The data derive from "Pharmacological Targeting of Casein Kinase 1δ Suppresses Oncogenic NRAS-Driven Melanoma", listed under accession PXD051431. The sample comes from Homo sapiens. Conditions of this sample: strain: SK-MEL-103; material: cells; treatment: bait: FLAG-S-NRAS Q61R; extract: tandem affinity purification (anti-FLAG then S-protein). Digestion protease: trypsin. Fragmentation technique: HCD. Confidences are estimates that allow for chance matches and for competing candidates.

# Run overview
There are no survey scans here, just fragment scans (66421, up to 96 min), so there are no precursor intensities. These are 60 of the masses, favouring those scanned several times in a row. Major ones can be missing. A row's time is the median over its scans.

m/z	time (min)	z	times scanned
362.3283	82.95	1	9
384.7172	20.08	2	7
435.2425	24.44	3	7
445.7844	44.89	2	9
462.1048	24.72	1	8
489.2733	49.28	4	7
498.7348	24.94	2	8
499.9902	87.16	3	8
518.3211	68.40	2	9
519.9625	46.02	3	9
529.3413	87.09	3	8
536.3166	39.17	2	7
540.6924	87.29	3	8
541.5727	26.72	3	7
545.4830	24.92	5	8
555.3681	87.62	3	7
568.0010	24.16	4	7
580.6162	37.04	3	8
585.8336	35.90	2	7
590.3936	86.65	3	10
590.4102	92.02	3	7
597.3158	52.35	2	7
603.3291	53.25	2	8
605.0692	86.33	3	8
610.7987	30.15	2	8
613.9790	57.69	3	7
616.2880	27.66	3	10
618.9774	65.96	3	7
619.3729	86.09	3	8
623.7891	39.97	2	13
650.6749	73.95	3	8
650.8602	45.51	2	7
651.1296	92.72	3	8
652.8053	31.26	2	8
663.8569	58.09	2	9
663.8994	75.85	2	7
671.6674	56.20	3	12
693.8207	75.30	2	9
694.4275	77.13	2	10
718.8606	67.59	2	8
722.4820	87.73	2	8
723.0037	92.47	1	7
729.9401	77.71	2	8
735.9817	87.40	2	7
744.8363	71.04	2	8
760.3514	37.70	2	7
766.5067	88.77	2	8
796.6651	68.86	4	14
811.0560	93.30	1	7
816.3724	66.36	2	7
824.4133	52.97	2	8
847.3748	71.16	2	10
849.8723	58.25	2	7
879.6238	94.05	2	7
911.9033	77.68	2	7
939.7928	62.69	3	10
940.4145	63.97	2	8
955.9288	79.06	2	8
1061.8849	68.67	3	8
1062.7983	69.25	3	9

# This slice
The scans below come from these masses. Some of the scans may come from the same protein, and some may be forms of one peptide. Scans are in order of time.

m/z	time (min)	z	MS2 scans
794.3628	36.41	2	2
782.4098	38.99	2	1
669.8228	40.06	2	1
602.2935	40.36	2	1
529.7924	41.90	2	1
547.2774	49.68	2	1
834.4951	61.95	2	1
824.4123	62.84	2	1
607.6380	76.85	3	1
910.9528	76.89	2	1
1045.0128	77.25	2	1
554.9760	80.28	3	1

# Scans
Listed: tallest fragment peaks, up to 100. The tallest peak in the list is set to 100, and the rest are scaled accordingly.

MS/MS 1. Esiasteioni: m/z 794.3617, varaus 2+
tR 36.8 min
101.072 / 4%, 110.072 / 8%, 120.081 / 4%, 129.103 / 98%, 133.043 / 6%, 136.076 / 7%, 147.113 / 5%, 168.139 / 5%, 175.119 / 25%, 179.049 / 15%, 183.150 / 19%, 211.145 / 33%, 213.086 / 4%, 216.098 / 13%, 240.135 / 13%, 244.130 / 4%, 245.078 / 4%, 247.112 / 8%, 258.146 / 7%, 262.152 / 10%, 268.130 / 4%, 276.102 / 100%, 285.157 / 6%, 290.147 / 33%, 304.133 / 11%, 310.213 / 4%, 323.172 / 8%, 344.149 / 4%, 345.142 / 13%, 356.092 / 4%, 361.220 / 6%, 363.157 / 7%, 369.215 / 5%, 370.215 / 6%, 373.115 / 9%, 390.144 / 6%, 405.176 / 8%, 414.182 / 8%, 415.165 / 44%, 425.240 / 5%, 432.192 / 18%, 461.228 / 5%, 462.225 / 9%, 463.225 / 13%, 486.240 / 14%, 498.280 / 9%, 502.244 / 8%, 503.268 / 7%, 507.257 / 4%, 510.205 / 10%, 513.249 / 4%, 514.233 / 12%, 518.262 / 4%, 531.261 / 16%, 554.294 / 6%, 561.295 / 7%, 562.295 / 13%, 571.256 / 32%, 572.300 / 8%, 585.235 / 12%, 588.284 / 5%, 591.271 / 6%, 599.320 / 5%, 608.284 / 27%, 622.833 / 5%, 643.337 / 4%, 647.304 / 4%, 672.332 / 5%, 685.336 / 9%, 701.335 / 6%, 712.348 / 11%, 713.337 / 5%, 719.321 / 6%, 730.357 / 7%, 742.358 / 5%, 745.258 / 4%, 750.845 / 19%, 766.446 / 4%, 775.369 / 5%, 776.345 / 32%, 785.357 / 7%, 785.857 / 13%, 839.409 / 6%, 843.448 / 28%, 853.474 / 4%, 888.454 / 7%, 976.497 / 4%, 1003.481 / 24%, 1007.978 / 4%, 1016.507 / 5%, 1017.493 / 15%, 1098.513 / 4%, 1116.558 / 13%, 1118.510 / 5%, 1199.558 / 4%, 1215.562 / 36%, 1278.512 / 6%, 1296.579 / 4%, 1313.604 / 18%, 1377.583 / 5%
Fragment ions:
175.12: y1 +R
262.15: y2 +S
361.22: y3 +V
498.28: y4 +H
843.45: y7 +PFT
1003.48: y8 +C(+57.02)
502.24: y8++
1118.51: y9 +D
1215.56: y10 +P
608.28: y10++
672.33: y11++ +K
585.24: b5
785.36: prec-H2O++
110.07: Imm-H
120.08: Imm-F
133.04: Imm-C(cam)
785.86: prec-H2O++ isotope
Leading candidate: C(+39.99)TKPDC(+57.02)PFTHVSR (75%) / another sequence or form (25%)

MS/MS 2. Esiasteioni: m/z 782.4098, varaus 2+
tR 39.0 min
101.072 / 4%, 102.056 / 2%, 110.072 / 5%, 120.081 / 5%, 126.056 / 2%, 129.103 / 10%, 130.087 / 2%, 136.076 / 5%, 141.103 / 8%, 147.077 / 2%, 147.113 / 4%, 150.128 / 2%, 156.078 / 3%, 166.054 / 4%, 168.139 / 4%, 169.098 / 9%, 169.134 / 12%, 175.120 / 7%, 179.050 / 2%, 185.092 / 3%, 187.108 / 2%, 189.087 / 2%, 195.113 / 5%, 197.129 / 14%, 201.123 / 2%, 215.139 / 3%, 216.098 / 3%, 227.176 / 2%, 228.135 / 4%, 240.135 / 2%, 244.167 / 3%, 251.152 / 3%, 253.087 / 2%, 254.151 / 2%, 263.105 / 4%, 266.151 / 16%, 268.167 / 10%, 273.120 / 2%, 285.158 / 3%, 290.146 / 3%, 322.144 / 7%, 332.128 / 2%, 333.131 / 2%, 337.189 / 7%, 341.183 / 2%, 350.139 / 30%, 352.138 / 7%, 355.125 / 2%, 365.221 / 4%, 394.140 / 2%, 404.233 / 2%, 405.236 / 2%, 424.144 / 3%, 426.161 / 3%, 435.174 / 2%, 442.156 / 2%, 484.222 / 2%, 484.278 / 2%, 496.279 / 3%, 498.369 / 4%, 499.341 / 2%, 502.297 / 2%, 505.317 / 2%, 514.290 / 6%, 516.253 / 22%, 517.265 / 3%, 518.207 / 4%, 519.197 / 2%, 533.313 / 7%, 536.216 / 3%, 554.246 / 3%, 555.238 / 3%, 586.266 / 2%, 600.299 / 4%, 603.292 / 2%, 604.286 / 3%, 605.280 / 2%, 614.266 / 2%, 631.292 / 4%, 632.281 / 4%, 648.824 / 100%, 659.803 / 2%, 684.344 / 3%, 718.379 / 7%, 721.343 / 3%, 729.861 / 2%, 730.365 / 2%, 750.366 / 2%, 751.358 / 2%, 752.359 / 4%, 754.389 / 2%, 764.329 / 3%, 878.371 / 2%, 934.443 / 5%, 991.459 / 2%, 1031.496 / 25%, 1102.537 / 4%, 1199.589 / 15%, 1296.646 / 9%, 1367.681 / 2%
Fragment ions:
175.12: y1 +R
750.37: y6
934.44: y8 +PS
1031.50: y9 +P
516.25: y9++
1102.54: y10 +A
1199.59: y11 +P
600.30: y11++
1296.65: y12 +P
648.82: y12++
1367.68: y13 +A
684.34: y13++
197.13: b2 +PV
268.17: b3 +A
365.22: b4 +P
533.31: b6 +PA
169.13: a2
505.32: a6
141.10: int. AP-CO
169.10: int. AP
185.09: int. PS
195.11: int. PP
216.10: int. SQ
266.15: int. APP
337.19: int. APPA
101.07: Imm-Q
Leading candidate: PVAPPAPPSSSQLC(+57.02)R (99%)

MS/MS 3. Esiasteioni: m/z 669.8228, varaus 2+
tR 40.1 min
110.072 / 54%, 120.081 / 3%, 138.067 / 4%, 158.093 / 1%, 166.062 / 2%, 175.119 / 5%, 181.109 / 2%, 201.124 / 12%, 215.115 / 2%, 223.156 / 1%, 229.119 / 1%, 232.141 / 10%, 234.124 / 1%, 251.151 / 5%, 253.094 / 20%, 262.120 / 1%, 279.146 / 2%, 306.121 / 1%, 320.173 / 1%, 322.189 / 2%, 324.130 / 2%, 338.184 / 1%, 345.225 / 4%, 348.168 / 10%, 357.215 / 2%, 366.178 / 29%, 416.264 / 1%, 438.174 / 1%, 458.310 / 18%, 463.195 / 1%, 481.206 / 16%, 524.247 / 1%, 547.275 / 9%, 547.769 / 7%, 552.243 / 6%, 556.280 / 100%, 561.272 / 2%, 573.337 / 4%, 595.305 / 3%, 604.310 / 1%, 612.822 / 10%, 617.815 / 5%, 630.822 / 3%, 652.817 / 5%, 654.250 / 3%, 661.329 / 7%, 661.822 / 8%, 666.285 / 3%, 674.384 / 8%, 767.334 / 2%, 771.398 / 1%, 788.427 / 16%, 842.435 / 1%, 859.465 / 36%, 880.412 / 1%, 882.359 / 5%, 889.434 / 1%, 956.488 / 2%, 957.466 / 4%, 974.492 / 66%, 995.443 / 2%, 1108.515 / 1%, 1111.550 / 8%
Fragment ions: none
Leading candidate: no reliable match

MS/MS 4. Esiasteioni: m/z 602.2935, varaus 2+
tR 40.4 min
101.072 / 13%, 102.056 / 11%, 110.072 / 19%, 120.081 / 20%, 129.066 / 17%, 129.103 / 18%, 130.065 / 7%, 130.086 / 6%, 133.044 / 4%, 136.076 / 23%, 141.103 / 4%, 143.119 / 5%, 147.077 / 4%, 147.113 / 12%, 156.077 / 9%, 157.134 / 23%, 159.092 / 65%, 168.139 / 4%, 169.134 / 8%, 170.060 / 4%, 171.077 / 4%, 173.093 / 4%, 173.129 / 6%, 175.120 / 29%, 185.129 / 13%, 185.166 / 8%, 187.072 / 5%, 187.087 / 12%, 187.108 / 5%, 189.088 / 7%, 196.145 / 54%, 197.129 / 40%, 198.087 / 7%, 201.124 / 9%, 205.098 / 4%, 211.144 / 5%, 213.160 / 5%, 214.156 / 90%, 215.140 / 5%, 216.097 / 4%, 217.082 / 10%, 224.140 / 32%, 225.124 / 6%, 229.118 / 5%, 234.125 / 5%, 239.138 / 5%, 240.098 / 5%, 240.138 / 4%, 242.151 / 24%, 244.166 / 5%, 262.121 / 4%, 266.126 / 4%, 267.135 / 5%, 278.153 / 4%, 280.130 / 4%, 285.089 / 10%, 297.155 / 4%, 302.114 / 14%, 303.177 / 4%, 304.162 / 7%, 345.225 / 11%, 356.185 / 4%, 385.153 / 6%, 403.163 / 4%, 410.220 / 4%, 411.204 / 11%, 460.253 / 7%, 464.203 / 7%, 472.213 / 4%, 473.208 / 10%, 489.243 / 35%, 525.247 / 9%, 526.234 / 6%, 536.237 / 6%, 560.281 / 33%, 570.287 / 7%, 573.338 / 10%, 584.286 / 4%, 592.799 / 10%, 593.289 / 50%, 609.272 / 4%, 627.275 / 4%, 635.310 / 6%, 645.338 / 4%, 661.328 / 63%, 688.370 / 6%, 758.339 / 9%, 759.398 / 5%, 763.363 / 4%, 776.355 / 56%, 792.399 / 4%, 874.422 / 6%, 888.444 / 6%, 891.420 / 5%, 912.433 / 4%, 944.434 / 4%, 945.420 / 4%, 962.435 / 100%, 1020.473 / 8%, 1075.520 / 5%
Fragment ions:
175.12: y1 +R
304.16: y2 +E
489.24: y4 +GQ
560.28: y5 +A
661.33: y6 +T
776.36: y7 +D
962.44: y8 +W
1075.52: y9 +I
242.15: b2 +QI
472.21: y4-NH3
758.34: y7-H2O
473.21: y8-NH3++
224.14: b2-H2O
225.12: b2-NH3
410.22: b3-H2O
411.20: b3-NH3
525.25: b4-H2O
526.23: b4-NH3
627.28: b5-NH3
101.07: a1
214.16: a2
593.29: prec-H2O++
129.07: int. AG
173.09: int. TA
189.09: int. DT-CO
217.08: int. DT
302.11: int. WD
385.15: int. WDT-H2O
403.16: int. WDT
102.06: Imm-E
159.09: Imm-W
Leading candidate: QIWDTAGQER (80%) / QLWDTAGQER (15%)
I/L variants: identical fragment masses.

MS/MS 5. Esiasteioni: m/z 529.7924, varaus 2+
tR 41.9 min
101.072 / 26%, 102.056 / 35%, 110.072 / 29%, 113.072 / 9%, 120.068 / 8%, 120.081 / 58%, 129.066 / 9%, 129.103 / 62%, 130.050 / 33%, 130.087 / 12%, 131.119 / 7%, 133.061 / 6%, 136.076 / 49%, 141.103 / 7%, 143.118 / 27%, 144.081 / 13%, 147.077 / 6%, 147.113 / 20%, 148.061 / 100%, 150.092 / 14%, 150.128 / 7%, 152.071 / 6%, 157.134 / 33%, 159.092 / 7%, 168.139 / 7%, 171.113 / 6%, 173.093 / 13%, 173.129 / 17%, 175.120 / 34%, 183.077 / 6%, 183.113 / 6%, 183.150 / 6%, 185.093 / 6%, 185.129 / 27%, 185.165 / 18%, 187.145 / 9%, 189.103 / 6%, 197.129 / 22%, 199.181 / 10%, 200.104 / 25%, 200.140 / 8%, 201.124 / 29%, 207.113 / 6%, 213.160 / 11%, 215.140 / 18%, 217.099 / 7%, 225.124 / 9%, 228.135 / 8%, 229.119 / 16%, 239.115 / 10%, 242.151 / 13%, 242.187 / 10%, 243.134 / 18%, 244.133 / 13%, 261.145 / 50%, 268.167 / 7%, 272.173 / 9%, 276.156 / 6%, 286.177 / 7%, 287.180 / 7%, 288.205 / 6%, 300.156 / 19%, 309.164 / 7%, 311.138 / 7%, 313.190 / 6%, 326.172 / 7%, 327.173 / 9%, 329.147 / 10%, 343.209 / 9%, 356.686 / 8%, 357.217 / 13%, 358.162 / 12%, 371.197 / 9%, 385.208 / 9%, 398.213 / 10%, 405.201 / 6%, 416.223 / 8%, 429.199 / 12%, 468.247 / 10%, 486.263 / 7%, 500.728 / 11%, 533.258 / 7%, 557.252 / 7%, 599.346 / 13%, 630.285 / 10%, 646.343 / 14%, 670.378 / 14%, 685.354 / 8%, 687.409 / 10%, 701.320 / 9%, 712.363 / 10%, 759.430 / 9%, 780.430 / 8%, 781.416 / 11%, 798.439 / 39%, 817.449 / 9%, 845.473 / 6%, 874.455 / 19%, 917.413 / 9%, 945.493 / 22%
Fragment ions:
147.11: y1 +K
276.16: y2 +E
405.20: y3 +E
533.26: y4 +Q
646.34: y5 +L
759.43: y6 +I
874.46: y7 +D
945.49: y8 +A
185.13: b2 +IA
300.16: b3 +D
129.10: y1-H2O
130.09: y1-NH3
157.13: a2
101.07: Imm-Q
102.06: Imm-E
Leading candidate: IADILQEEK (90%)

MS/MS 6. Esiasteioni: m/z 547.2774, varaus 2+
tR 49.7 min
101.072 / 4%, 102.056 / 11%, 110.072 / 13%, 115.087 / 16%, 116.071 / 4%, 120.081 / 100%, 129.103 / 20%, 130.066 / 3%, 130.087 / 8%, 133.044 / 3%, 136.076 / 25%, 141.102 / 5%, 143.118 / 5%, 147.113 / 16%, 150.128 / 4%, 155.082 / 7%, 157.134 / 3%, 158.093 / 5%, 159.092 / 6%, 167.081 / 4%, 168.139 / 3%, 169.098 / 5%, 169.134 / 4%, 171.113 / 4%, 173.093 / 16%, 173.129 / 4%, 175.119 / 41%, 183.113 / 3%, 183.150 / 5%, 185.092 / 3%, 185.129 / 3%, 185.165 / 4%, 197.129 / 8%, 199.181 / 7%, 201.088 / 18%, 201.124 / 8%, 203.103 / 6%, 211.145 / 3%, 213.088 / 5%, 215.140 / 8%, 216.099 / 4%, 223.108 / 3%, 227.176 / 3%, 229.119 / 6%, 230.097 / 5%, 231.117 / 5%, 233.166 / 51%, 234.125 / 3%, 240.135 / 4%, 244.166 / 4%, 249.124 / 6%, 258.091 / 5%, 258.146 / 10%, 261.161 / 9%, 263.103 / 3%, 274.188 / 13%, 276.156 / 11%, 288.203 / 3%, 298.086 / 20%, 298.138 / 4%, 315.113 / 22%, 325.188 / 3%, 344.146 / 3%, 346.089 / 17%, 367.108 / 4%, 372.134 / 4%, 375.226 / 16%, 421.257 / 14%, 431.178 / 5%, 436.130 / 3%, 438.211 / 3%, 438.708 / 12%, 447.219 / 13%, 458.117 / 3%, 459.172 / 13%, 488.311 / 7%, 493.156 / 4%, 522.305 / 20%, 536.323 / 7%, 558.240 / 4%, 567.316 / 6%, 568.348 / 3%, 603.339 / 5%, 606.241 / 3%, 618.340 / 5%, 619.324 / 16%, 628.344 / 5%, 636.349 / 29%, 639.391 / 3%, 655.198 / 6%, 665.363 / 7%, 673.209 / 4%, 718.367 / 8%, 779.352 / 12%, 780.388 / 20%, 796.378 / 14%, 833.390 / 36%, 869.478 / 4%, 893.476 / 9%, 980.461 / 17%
Fragment ions:
147.11: y1 +K
276.16: y2 +E
375.23: y3 +V
488.31: y4 +I
603.34: y5 +D
718.37: y6 +D
833.39: y7 +D
980.46: y8 +F
261.16: b2 +LF
606.24: b5 +DDD
129.10: y1-H2O
130.09: y1-NH3
258.15: y2-H2O
233.17: a2
344.15: int. DDI
346.09: int. DDD
459.17: int. DDDI
493.16: int. FDDD
102.06: Imm-E
120.08: Imm-F
Leading candidate: LFDDDIVEK (99%)

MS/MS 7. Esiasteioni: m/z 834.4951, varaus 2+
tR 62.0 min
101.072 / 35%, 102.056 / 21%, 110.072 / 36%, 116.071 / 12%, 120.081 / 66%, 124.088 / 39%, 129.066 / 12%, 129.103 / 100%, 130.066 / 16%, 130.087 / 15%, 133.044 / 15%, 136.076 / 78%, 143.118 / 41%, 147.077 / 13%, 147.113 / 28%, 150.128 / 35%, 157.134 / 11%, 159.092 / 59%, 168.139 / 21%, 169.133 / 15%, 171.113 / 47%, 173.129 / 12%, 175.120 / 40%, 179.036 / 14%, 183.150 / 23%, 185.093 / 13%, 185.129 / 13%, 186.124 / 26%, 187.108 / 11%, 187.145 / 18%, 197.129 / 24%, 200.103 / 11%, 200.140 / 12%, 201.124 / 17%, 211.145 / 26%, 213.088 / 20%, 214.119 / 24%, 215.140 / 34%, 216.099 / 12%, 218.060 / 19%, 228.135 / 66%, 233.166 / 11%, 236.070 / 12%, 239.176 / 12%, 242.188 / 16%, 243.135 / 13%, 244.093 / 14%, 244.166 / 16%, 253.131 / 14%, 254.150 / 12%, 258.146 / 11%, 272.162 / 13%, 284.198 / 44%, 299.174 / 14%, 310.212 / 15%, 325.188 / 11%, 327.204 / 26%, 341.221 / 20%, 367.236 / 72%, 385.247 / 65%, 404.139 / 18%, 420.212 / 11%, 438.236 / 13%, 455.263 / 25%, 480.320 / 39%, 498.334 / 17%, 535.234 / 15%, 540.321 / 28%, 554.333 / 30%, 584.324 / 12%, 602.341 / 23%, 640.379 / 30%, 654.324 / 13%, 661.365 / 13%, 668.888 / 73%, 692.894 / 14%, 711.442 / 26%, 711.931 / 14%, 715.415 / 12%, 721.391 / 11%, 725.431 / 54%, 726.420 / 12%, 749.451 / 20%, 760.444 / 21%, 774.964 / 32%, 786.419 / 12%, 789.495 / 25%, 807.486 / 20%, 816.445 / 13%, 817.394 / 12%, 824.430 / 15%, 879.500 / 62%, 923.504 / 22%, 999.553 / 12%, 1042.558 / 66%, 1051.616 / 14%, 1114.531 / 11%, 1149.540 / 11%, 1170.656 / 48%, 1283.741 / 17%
Fragment ions:
540.32: y5
879.50: y8 +PIE
1042.56: y9 +Y
1170.66: y10 +K
1283.74: y11 +L
692.89: y12++ +T
749.45: y13++ +L
171.11: b2 +GI
284.20: b3 +L
385.25: b4 +T
498.33: b5 +L
789.50: b7 +KY
774.96: b14++
102.06: y1-H2O
215.14: y2-H2O
367.24: b4-H2O
480.32: b5-H2O
143.12: a2
110.07: Imm-H
136.08: Imm-Y
Leading candidate: GILTLKYPIEHGIIT (99%)

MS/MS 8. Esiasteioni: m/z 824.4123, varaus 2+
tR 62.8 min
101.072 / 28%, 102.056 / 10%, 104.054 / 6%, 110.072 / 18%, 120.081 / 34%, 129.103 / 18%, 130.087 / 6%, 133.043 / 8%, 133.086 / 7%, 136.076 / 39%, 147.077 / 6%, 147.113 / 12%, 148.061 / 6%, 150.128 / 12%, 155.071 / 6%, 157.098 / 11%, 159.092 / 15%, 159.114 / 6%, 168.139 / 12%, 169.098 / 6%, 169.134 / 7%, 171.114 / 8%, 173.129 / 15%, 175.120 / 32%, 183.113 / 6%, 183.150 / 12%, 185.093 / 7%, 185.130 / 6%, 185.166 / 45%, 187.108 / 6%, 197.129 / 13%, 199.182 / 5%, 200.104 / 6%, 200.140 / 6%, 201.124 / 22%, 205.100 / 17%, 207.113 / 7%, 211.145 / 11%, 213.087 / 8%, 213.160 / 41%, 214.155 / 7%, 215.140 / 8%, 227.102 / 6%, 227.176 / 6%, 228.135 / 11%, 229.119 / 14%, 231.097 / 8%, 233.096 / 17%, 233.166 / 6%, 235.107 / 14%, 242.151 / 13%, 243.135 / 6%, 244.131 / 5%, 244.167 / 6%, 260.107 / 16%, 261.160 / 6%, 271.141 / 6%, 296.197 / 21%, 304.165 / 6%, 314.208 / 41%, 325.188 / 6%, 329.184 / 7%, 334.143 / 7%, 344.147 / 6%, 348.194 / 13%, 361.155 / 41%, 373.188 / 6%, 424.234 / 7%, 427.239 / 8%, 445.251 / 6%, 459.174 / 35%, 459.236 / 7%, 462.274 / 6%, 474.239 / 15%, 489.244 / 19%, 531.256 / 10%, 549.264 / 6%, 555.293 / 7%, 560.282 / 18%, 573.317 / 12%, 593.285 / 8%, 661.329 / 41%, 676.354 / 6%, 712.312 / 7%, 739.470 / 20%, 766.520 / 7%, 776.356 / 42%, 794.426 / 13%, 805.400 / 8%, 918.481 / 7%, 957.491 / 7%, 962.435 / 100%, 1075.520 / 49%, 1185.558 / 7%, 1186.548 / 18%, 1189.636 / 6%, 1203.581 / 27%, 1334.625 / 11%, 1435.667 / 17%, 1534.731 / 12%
Fragment ions:
175.12: y1 +R
304.17: y2 +E
489.24: y4 +GQ
560.28: y5 +A
661.33: y6 +T
776.36: y7 +D
962.44: y8 +W
1075.52: y9 +I
1203.58: y10 +Q
1334.63: y11 +M
1435.67: y12 +T
1534.73: y13 +V
213.16: b2 +LV
314.21: b3 +T
445.25: b4 +M
1186.55: y10-NH3
593.29: y10-H2O++
296.20: b3-H2O
427.24: b4-H2O
555.29: b5-H2O
185.17: a2
173.13: int. VT-CO
183.11: int. VT-H2O
201.12: int. VT
205.10: int. TM-CO
214.16: int. QI-CO
233.10: int. TM
242.15: int. QI
260.11: int. MQ
361.16: int. TMQ
474.24: int. TMQI
101.07: Imm-Q
102.06: Imm-E
104.05: Imm-M
159.09: Imm-W
Leading candidate: LVTMQIWDTAGQER (99%)

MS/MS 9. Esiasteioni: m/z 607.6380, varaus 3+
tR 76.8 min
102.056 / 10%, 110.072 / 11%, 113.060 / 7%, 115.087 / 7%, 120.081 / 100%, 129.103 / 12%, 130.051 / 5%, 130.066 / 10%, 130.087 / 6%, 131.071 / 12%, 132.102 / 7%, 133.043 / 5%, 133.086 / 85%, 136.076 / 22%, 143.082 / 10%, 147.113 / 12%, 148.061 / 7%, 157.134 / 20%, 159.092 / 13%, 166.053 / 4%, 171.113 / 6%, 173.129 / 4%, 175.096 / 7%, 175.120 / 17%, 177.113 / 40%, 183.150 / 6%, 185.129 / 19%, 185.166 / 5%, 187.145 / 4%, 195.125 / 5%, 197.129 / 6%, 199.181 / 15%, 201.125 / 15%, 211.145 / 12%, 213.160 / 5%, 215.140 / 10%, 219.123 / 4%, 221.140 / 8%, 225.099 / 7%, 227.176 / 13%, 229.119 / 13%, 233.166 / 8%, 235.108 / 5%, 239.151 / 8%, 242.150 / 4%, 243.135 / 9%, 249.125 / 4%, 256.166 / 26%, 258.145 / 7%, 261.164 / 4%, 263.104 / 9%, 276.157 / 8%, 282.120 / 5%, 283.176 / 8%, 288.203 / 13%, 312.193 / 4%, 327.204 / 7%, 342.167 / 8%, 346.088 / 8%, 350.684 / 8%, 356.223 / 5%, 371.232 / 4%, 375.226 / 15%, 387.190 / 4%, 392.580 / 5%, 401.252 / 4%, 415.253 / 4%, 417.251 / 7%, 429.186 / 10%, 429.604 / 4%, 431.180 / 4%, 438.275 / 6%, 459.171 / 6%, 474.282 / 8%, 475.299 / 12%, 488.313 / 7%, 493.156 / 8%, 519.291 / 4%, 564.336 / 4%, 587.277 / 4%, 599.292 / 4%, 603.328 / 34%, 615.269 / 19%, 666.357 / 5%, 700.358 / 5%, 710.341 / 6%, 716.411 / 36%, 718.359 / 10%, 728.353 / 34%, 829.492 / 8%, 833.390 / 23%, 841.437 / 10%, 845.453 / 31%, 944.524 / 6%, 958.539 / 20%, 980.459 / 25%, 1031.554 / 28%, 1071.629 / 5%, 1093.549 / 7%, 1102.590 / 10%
Compared with scan 6, this peptide measures about 727.35 Da heavier. Shared peaks include that scan's y1, y2, y3, y4, y6, y7 and y8.
Fragment ions:
147.11: y1 +K
276.16: y2 +E
375.23: y3 +V
488.31: y4 +I
718.36: y6 +DD
833.39: y7 +D
980.46: y8 +F
1093.55: y9 +L
225.10: b2 +SH
282.12: b3 +G
429.19: b4 +F
615.27: b5 +W
728.35: b6 +L
841.44: b7 +L
129.10: y1-H2O
130.09: y1-NH3
258.15: y2-H2O
700.36: y6-H2O
350.68: y6-H2O++
710.34: b6-H2O
587.28: a5
346.09: int. DDD
459.17: int. DDDI
493.16: int. FDDD
102.06: Imm-E
110.07: Imm-H
120.08: Imm-F
159.09: Imm-W
Leading candidate: SHGFWLLFDDDIVEK (99%)
Probably mixed in: AALLELWELR, charge 2, m/z 607.36; its peaks: b2 143.08, y1 175.12, b3 256.17, y2 288.20, y4 603.33, y5 716.41, y6 845.45, y7 958.54, y8 1071.63

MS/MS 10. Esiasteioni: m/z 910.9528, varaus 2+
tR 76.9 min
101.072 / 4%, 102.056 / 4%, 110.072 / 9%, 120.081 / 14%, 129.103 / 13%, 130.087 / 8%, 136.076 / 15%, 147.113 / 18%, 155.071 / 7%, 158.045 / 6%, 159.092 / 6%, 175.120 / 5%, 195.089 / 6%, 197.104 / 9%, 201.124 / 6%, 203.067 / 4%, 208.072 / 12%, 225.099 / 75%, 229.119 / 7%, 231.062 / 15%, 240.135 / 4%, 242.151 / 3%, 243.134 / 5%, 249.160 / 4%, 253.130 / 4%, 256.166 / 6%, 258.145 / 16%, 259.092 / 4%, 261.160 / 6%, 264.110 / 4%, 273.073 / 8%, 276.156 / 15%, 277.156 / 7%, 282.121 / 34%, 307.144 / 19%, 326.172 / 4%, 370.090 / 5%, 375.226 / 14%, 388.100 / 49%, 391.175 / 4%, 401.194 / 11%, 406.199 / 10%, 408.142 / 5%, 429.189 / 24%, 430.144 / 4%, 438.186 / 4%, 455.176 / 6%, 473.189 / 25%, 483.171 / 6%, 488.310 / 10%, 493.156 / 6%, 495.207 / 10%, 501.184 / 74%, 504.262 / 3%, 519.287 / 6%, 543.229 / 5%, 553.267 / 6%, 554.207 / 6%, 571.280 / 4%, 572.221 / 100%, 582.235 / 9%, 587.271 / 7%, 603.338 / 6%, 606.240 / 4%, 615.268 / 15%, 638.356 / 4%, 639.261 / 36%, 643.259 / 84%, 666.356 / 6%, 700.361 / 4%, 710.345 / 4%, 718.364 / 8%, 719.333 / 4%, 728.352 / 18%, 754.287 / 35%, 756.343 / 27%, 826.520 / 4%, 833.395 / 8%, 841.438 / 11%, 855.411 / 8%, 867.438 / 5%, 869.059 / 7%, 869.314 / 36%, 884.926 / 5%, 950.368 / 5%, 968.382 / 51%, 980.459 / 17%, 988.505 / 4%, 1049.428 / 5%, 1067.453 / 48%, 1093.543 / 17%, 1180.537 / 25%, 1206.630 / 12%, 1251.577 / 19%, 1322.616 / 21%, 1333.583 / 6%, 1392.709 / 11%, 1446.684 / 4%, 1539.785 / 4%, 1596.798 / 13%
The same neutral mass as scan 9, at another charge and at about the same time. Recurring here: scan 9's y1, y2, y3, y4, y6, y7, y8 and y9.
Fragment ions:
147.11: y1 +K
276.16: y2 +E
375.23: y3 +V
488.31: y4 +I
603.34: y5 +D
718.36: y6 +D
833.40: y7 +D
980.46: y8 +F
1093.54: y9 +L
1206.63: y10 +L
1392.71: y11 +W
1539.79: y12 +F
1596.80: y13 +G
867.44: y14++ +H
225.10: b2 +SH
282.12: b3 +G
429.19: b4 +F
615.27: b5 +W
728.35: b6 +L
841.44: b7 +L
988.51: b8 +F
1333.58: b11 +DDD
1446.68: b12 +I
129.10: y1-H2O
130.09: y1-NH3
258.15: y2-H2O
264.11: b3-H2O
710.35: b6-H2O
197.10: a2
401.19: a4
587.27: a5
700.36: a6
391.18: int. GFW
493.16: int. FDDD
504.26: int. GFWL
102.06: Imm-E
110.07: Imm-H
120.08: Imm-F
159.09: Imm-W
Leading candidate: SHGFWLLFDDDIVEK (99%)

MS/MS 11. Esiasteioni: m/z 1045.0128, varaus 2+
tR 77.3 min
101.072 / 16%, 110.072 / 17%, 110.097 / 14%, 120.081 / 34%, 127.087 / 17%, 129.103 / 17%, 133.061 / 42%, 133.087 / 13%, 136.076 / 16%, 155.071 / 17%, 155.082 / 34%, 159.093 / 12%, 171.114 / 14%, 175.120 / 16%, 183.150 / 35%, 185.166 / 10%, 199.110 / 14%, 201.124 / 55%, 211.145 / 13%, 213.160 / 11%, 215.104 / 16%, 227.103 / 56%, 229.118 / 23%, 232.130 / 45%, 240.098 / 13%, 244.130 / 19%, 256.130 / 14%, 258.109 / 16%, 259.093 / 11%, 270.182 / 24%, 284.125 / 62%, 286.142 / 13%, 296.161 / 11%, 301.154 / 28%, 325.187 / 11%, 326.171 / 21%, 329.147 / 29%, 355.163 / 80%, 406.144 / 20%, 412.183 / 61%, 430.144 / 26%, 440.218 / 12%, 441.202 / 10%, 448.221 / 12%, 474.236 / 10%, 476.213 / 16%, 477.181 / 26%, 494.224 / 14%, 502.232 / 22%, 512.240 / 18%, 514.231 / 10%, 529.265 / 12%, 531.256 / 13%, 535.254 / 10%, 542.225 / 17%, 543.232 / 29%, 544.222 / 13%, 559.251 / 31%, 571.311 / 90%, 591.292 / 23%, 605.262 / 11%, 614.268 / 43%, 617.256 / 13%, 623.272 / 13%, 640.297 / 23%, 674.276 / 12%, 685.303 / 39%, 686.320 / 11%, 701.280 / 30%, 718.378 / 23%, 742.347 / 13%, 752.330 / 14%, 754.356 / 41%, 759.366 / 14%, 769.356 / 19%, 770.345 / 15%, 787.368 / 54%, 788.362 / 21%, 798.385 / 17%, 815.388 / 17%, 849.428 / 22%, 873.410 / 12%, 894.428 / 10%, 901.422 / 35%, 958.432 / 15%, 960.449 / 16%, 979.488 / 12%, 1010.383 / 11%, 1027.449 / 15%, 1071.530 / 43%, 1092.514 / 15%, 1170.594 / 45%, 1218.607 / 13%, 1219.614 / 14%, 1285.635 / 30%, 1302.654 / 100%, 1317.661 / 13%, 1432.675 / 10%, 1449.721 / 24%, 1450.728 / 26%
Fragment ions:
133.06: y1 +N
232.13: y2 +V
849.43: y7
1092.51: y9 +NE
1302.65: y11 +PI
1449.72: y12 +F
229.12: b2 +DI
286.14: b3 +G
512.24: b5 +PE
640.30: b6 +Q
787.37: b7 +F
215.10: y2-NH3
1285.64: y11-NH3
494.22: b5-H2O
623.27: b6-NH3
769.36: b7-H2O
770.35: b7-NH3
979.49: b9-H2O
201.12: a2
759.37: a7
270.18: int. GLV
284.13: int. GPE
325.19: int. PIN
355.16: int. PEQ
412.18: int. GPEQ
502.23: int. PEQF
591.29: int. PINEH
754.36: int. PINEHY
101.07: Imm-Q
110.07: Imm-H
120.08: Imm-F
136.08: Imm-Y
1450.73: y12 isotope
Leading candidate: DIGPEQFPINEHYFGLVN (99%)

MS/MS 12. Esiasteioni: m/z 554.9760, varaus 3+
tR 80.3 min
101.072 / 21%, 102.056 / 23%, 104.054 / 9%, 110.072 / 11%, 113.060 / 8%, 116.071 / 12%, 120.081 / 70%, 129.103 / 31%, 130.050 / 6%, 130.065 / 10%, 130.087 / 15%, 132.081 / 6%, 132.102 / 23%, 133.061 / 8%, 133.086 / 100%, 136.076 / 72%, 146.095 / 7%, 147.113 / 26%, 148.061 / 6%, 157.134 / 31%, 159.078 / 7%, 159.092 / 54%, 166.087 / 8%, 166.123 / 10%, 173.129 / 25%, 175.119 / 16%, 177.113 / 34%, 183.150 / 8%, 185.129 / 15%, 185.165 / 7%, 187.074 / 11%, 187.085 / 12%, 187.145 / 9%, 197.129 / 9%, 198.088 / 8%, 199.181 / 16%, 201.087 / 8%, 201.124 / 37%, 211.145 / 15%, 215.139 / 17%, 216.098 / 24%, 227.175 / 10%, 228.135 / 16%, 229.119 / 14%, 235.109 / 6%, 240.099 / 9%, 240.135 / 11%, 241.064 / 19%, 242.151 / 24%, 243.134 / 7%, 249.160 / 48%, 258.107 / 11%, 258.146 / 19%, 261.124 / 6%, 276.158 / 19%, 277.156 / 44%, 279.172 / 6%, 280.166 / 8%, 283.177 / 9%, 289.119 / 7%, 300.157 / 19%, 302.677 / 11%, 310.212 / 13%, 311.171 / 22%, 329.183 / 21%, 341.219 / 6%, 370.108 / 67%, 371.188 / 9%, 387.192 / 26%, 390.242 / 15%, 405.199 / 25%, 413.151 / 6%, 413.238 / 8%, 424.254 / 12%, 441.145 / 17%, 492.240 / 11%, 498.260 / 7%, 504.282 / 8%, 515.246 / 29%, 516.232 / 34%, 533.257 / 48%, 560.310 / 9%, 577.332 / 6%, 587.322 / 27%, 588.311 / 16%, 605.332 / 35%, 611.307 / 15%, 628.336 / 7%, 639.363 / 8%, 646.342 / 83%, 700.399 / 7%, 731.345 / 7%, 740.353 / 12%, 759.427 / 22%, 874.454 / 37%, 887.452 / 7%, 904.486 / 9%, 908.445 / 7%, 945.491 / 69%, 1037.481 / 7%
Against scan 5, this peptide measures about 604.34 Da heavier. Recurring here: that scan's y1, y2, y3, y4, y5, y6, y7 and y8. Moved by the same mass: that scan's b3 to 904.49 (b8 here).
Fragment ions:
147.11: y1 +K
276.16: y2 +E
405.20: y3 +E
533.26: y4 +Q
646.34: y5 +L
759.43: y6 +I
874.45: y7 +D
945.49: y8 +A
277.16: b2 +YL
390.24: b3 +L
504.28: b4 +N
605.33: b5 +T
904.49: b8 +IAD
129.10: y1-H2O
130.09: y1-NH3
258.15: y2-H2O
387.19: y3-H2O
515.25: y4-H2O
516.23: y4-NH3
628.34: y5-H2O
587.32: b5-H2O
700.40: b6-H2O
887.45: b8-NH3
249.16: a2
577.33: a5
300.16: int. IAD
311.17: int. LNT-H2O
329.18: int. LNT
341.22: int. LLN
413.24: int. IADI
101.07: Imm-Q
102.06: Imm-E
136.08: Imm-Y
Leading candidate: YLLNTIADILQEEK (99%)

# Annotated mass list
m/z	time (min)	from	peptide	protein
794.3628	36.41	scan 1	C(+39.99)TKPDC(+57.02)PFTHVSR (uncertain)	ZC3H14, if the peptide is right
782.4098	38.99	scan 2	PVAPPAPPSSSQLC(+57.02)R	a variant or close relative of ZC3H14
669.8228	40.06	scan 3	unknown	-
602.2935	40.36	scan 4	QIWDTAGQER (I or L uncertain)	RAB7A (or a close relative)
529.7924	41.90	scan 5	IADILQEEK	USP46
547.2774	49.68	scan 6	LFDDDIVEK	USP46 (or a close relative)
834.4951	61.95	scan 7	GILTLKYPIEHGIIT	ACTC1 (or a close relative)
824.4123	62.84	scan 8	LVTMQIWDTAGQER	RAB7A
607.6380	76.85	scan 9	SHGFWLLFDDDIVEK	USP46
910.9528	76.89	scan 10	SHGFWLLFDDDIVEK	USP46
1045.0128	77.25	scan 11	DIGPEQFPINEHYFGLVN	USP46
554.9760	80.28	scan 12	YLLNTIADILQEEK	USP46

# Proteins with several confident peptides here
- Scans 4 and 8: 2 peptides of Ras-related protein Rab-7a (RAB7A, P51149). These scans cover residues 56-69 of its 207 residues. 1 of the peptides could also come from a close relative.
- Scans 5, 6, 9, 10, 11 and 12: 5 peptides of Ubiquitin carboxyl-terminal hydrolase 46 (USP46, P62068). These scans cover residues 22-39, 127-140 and 320-334 of its 366 residues. 1 of the peptides could also come from a close relative.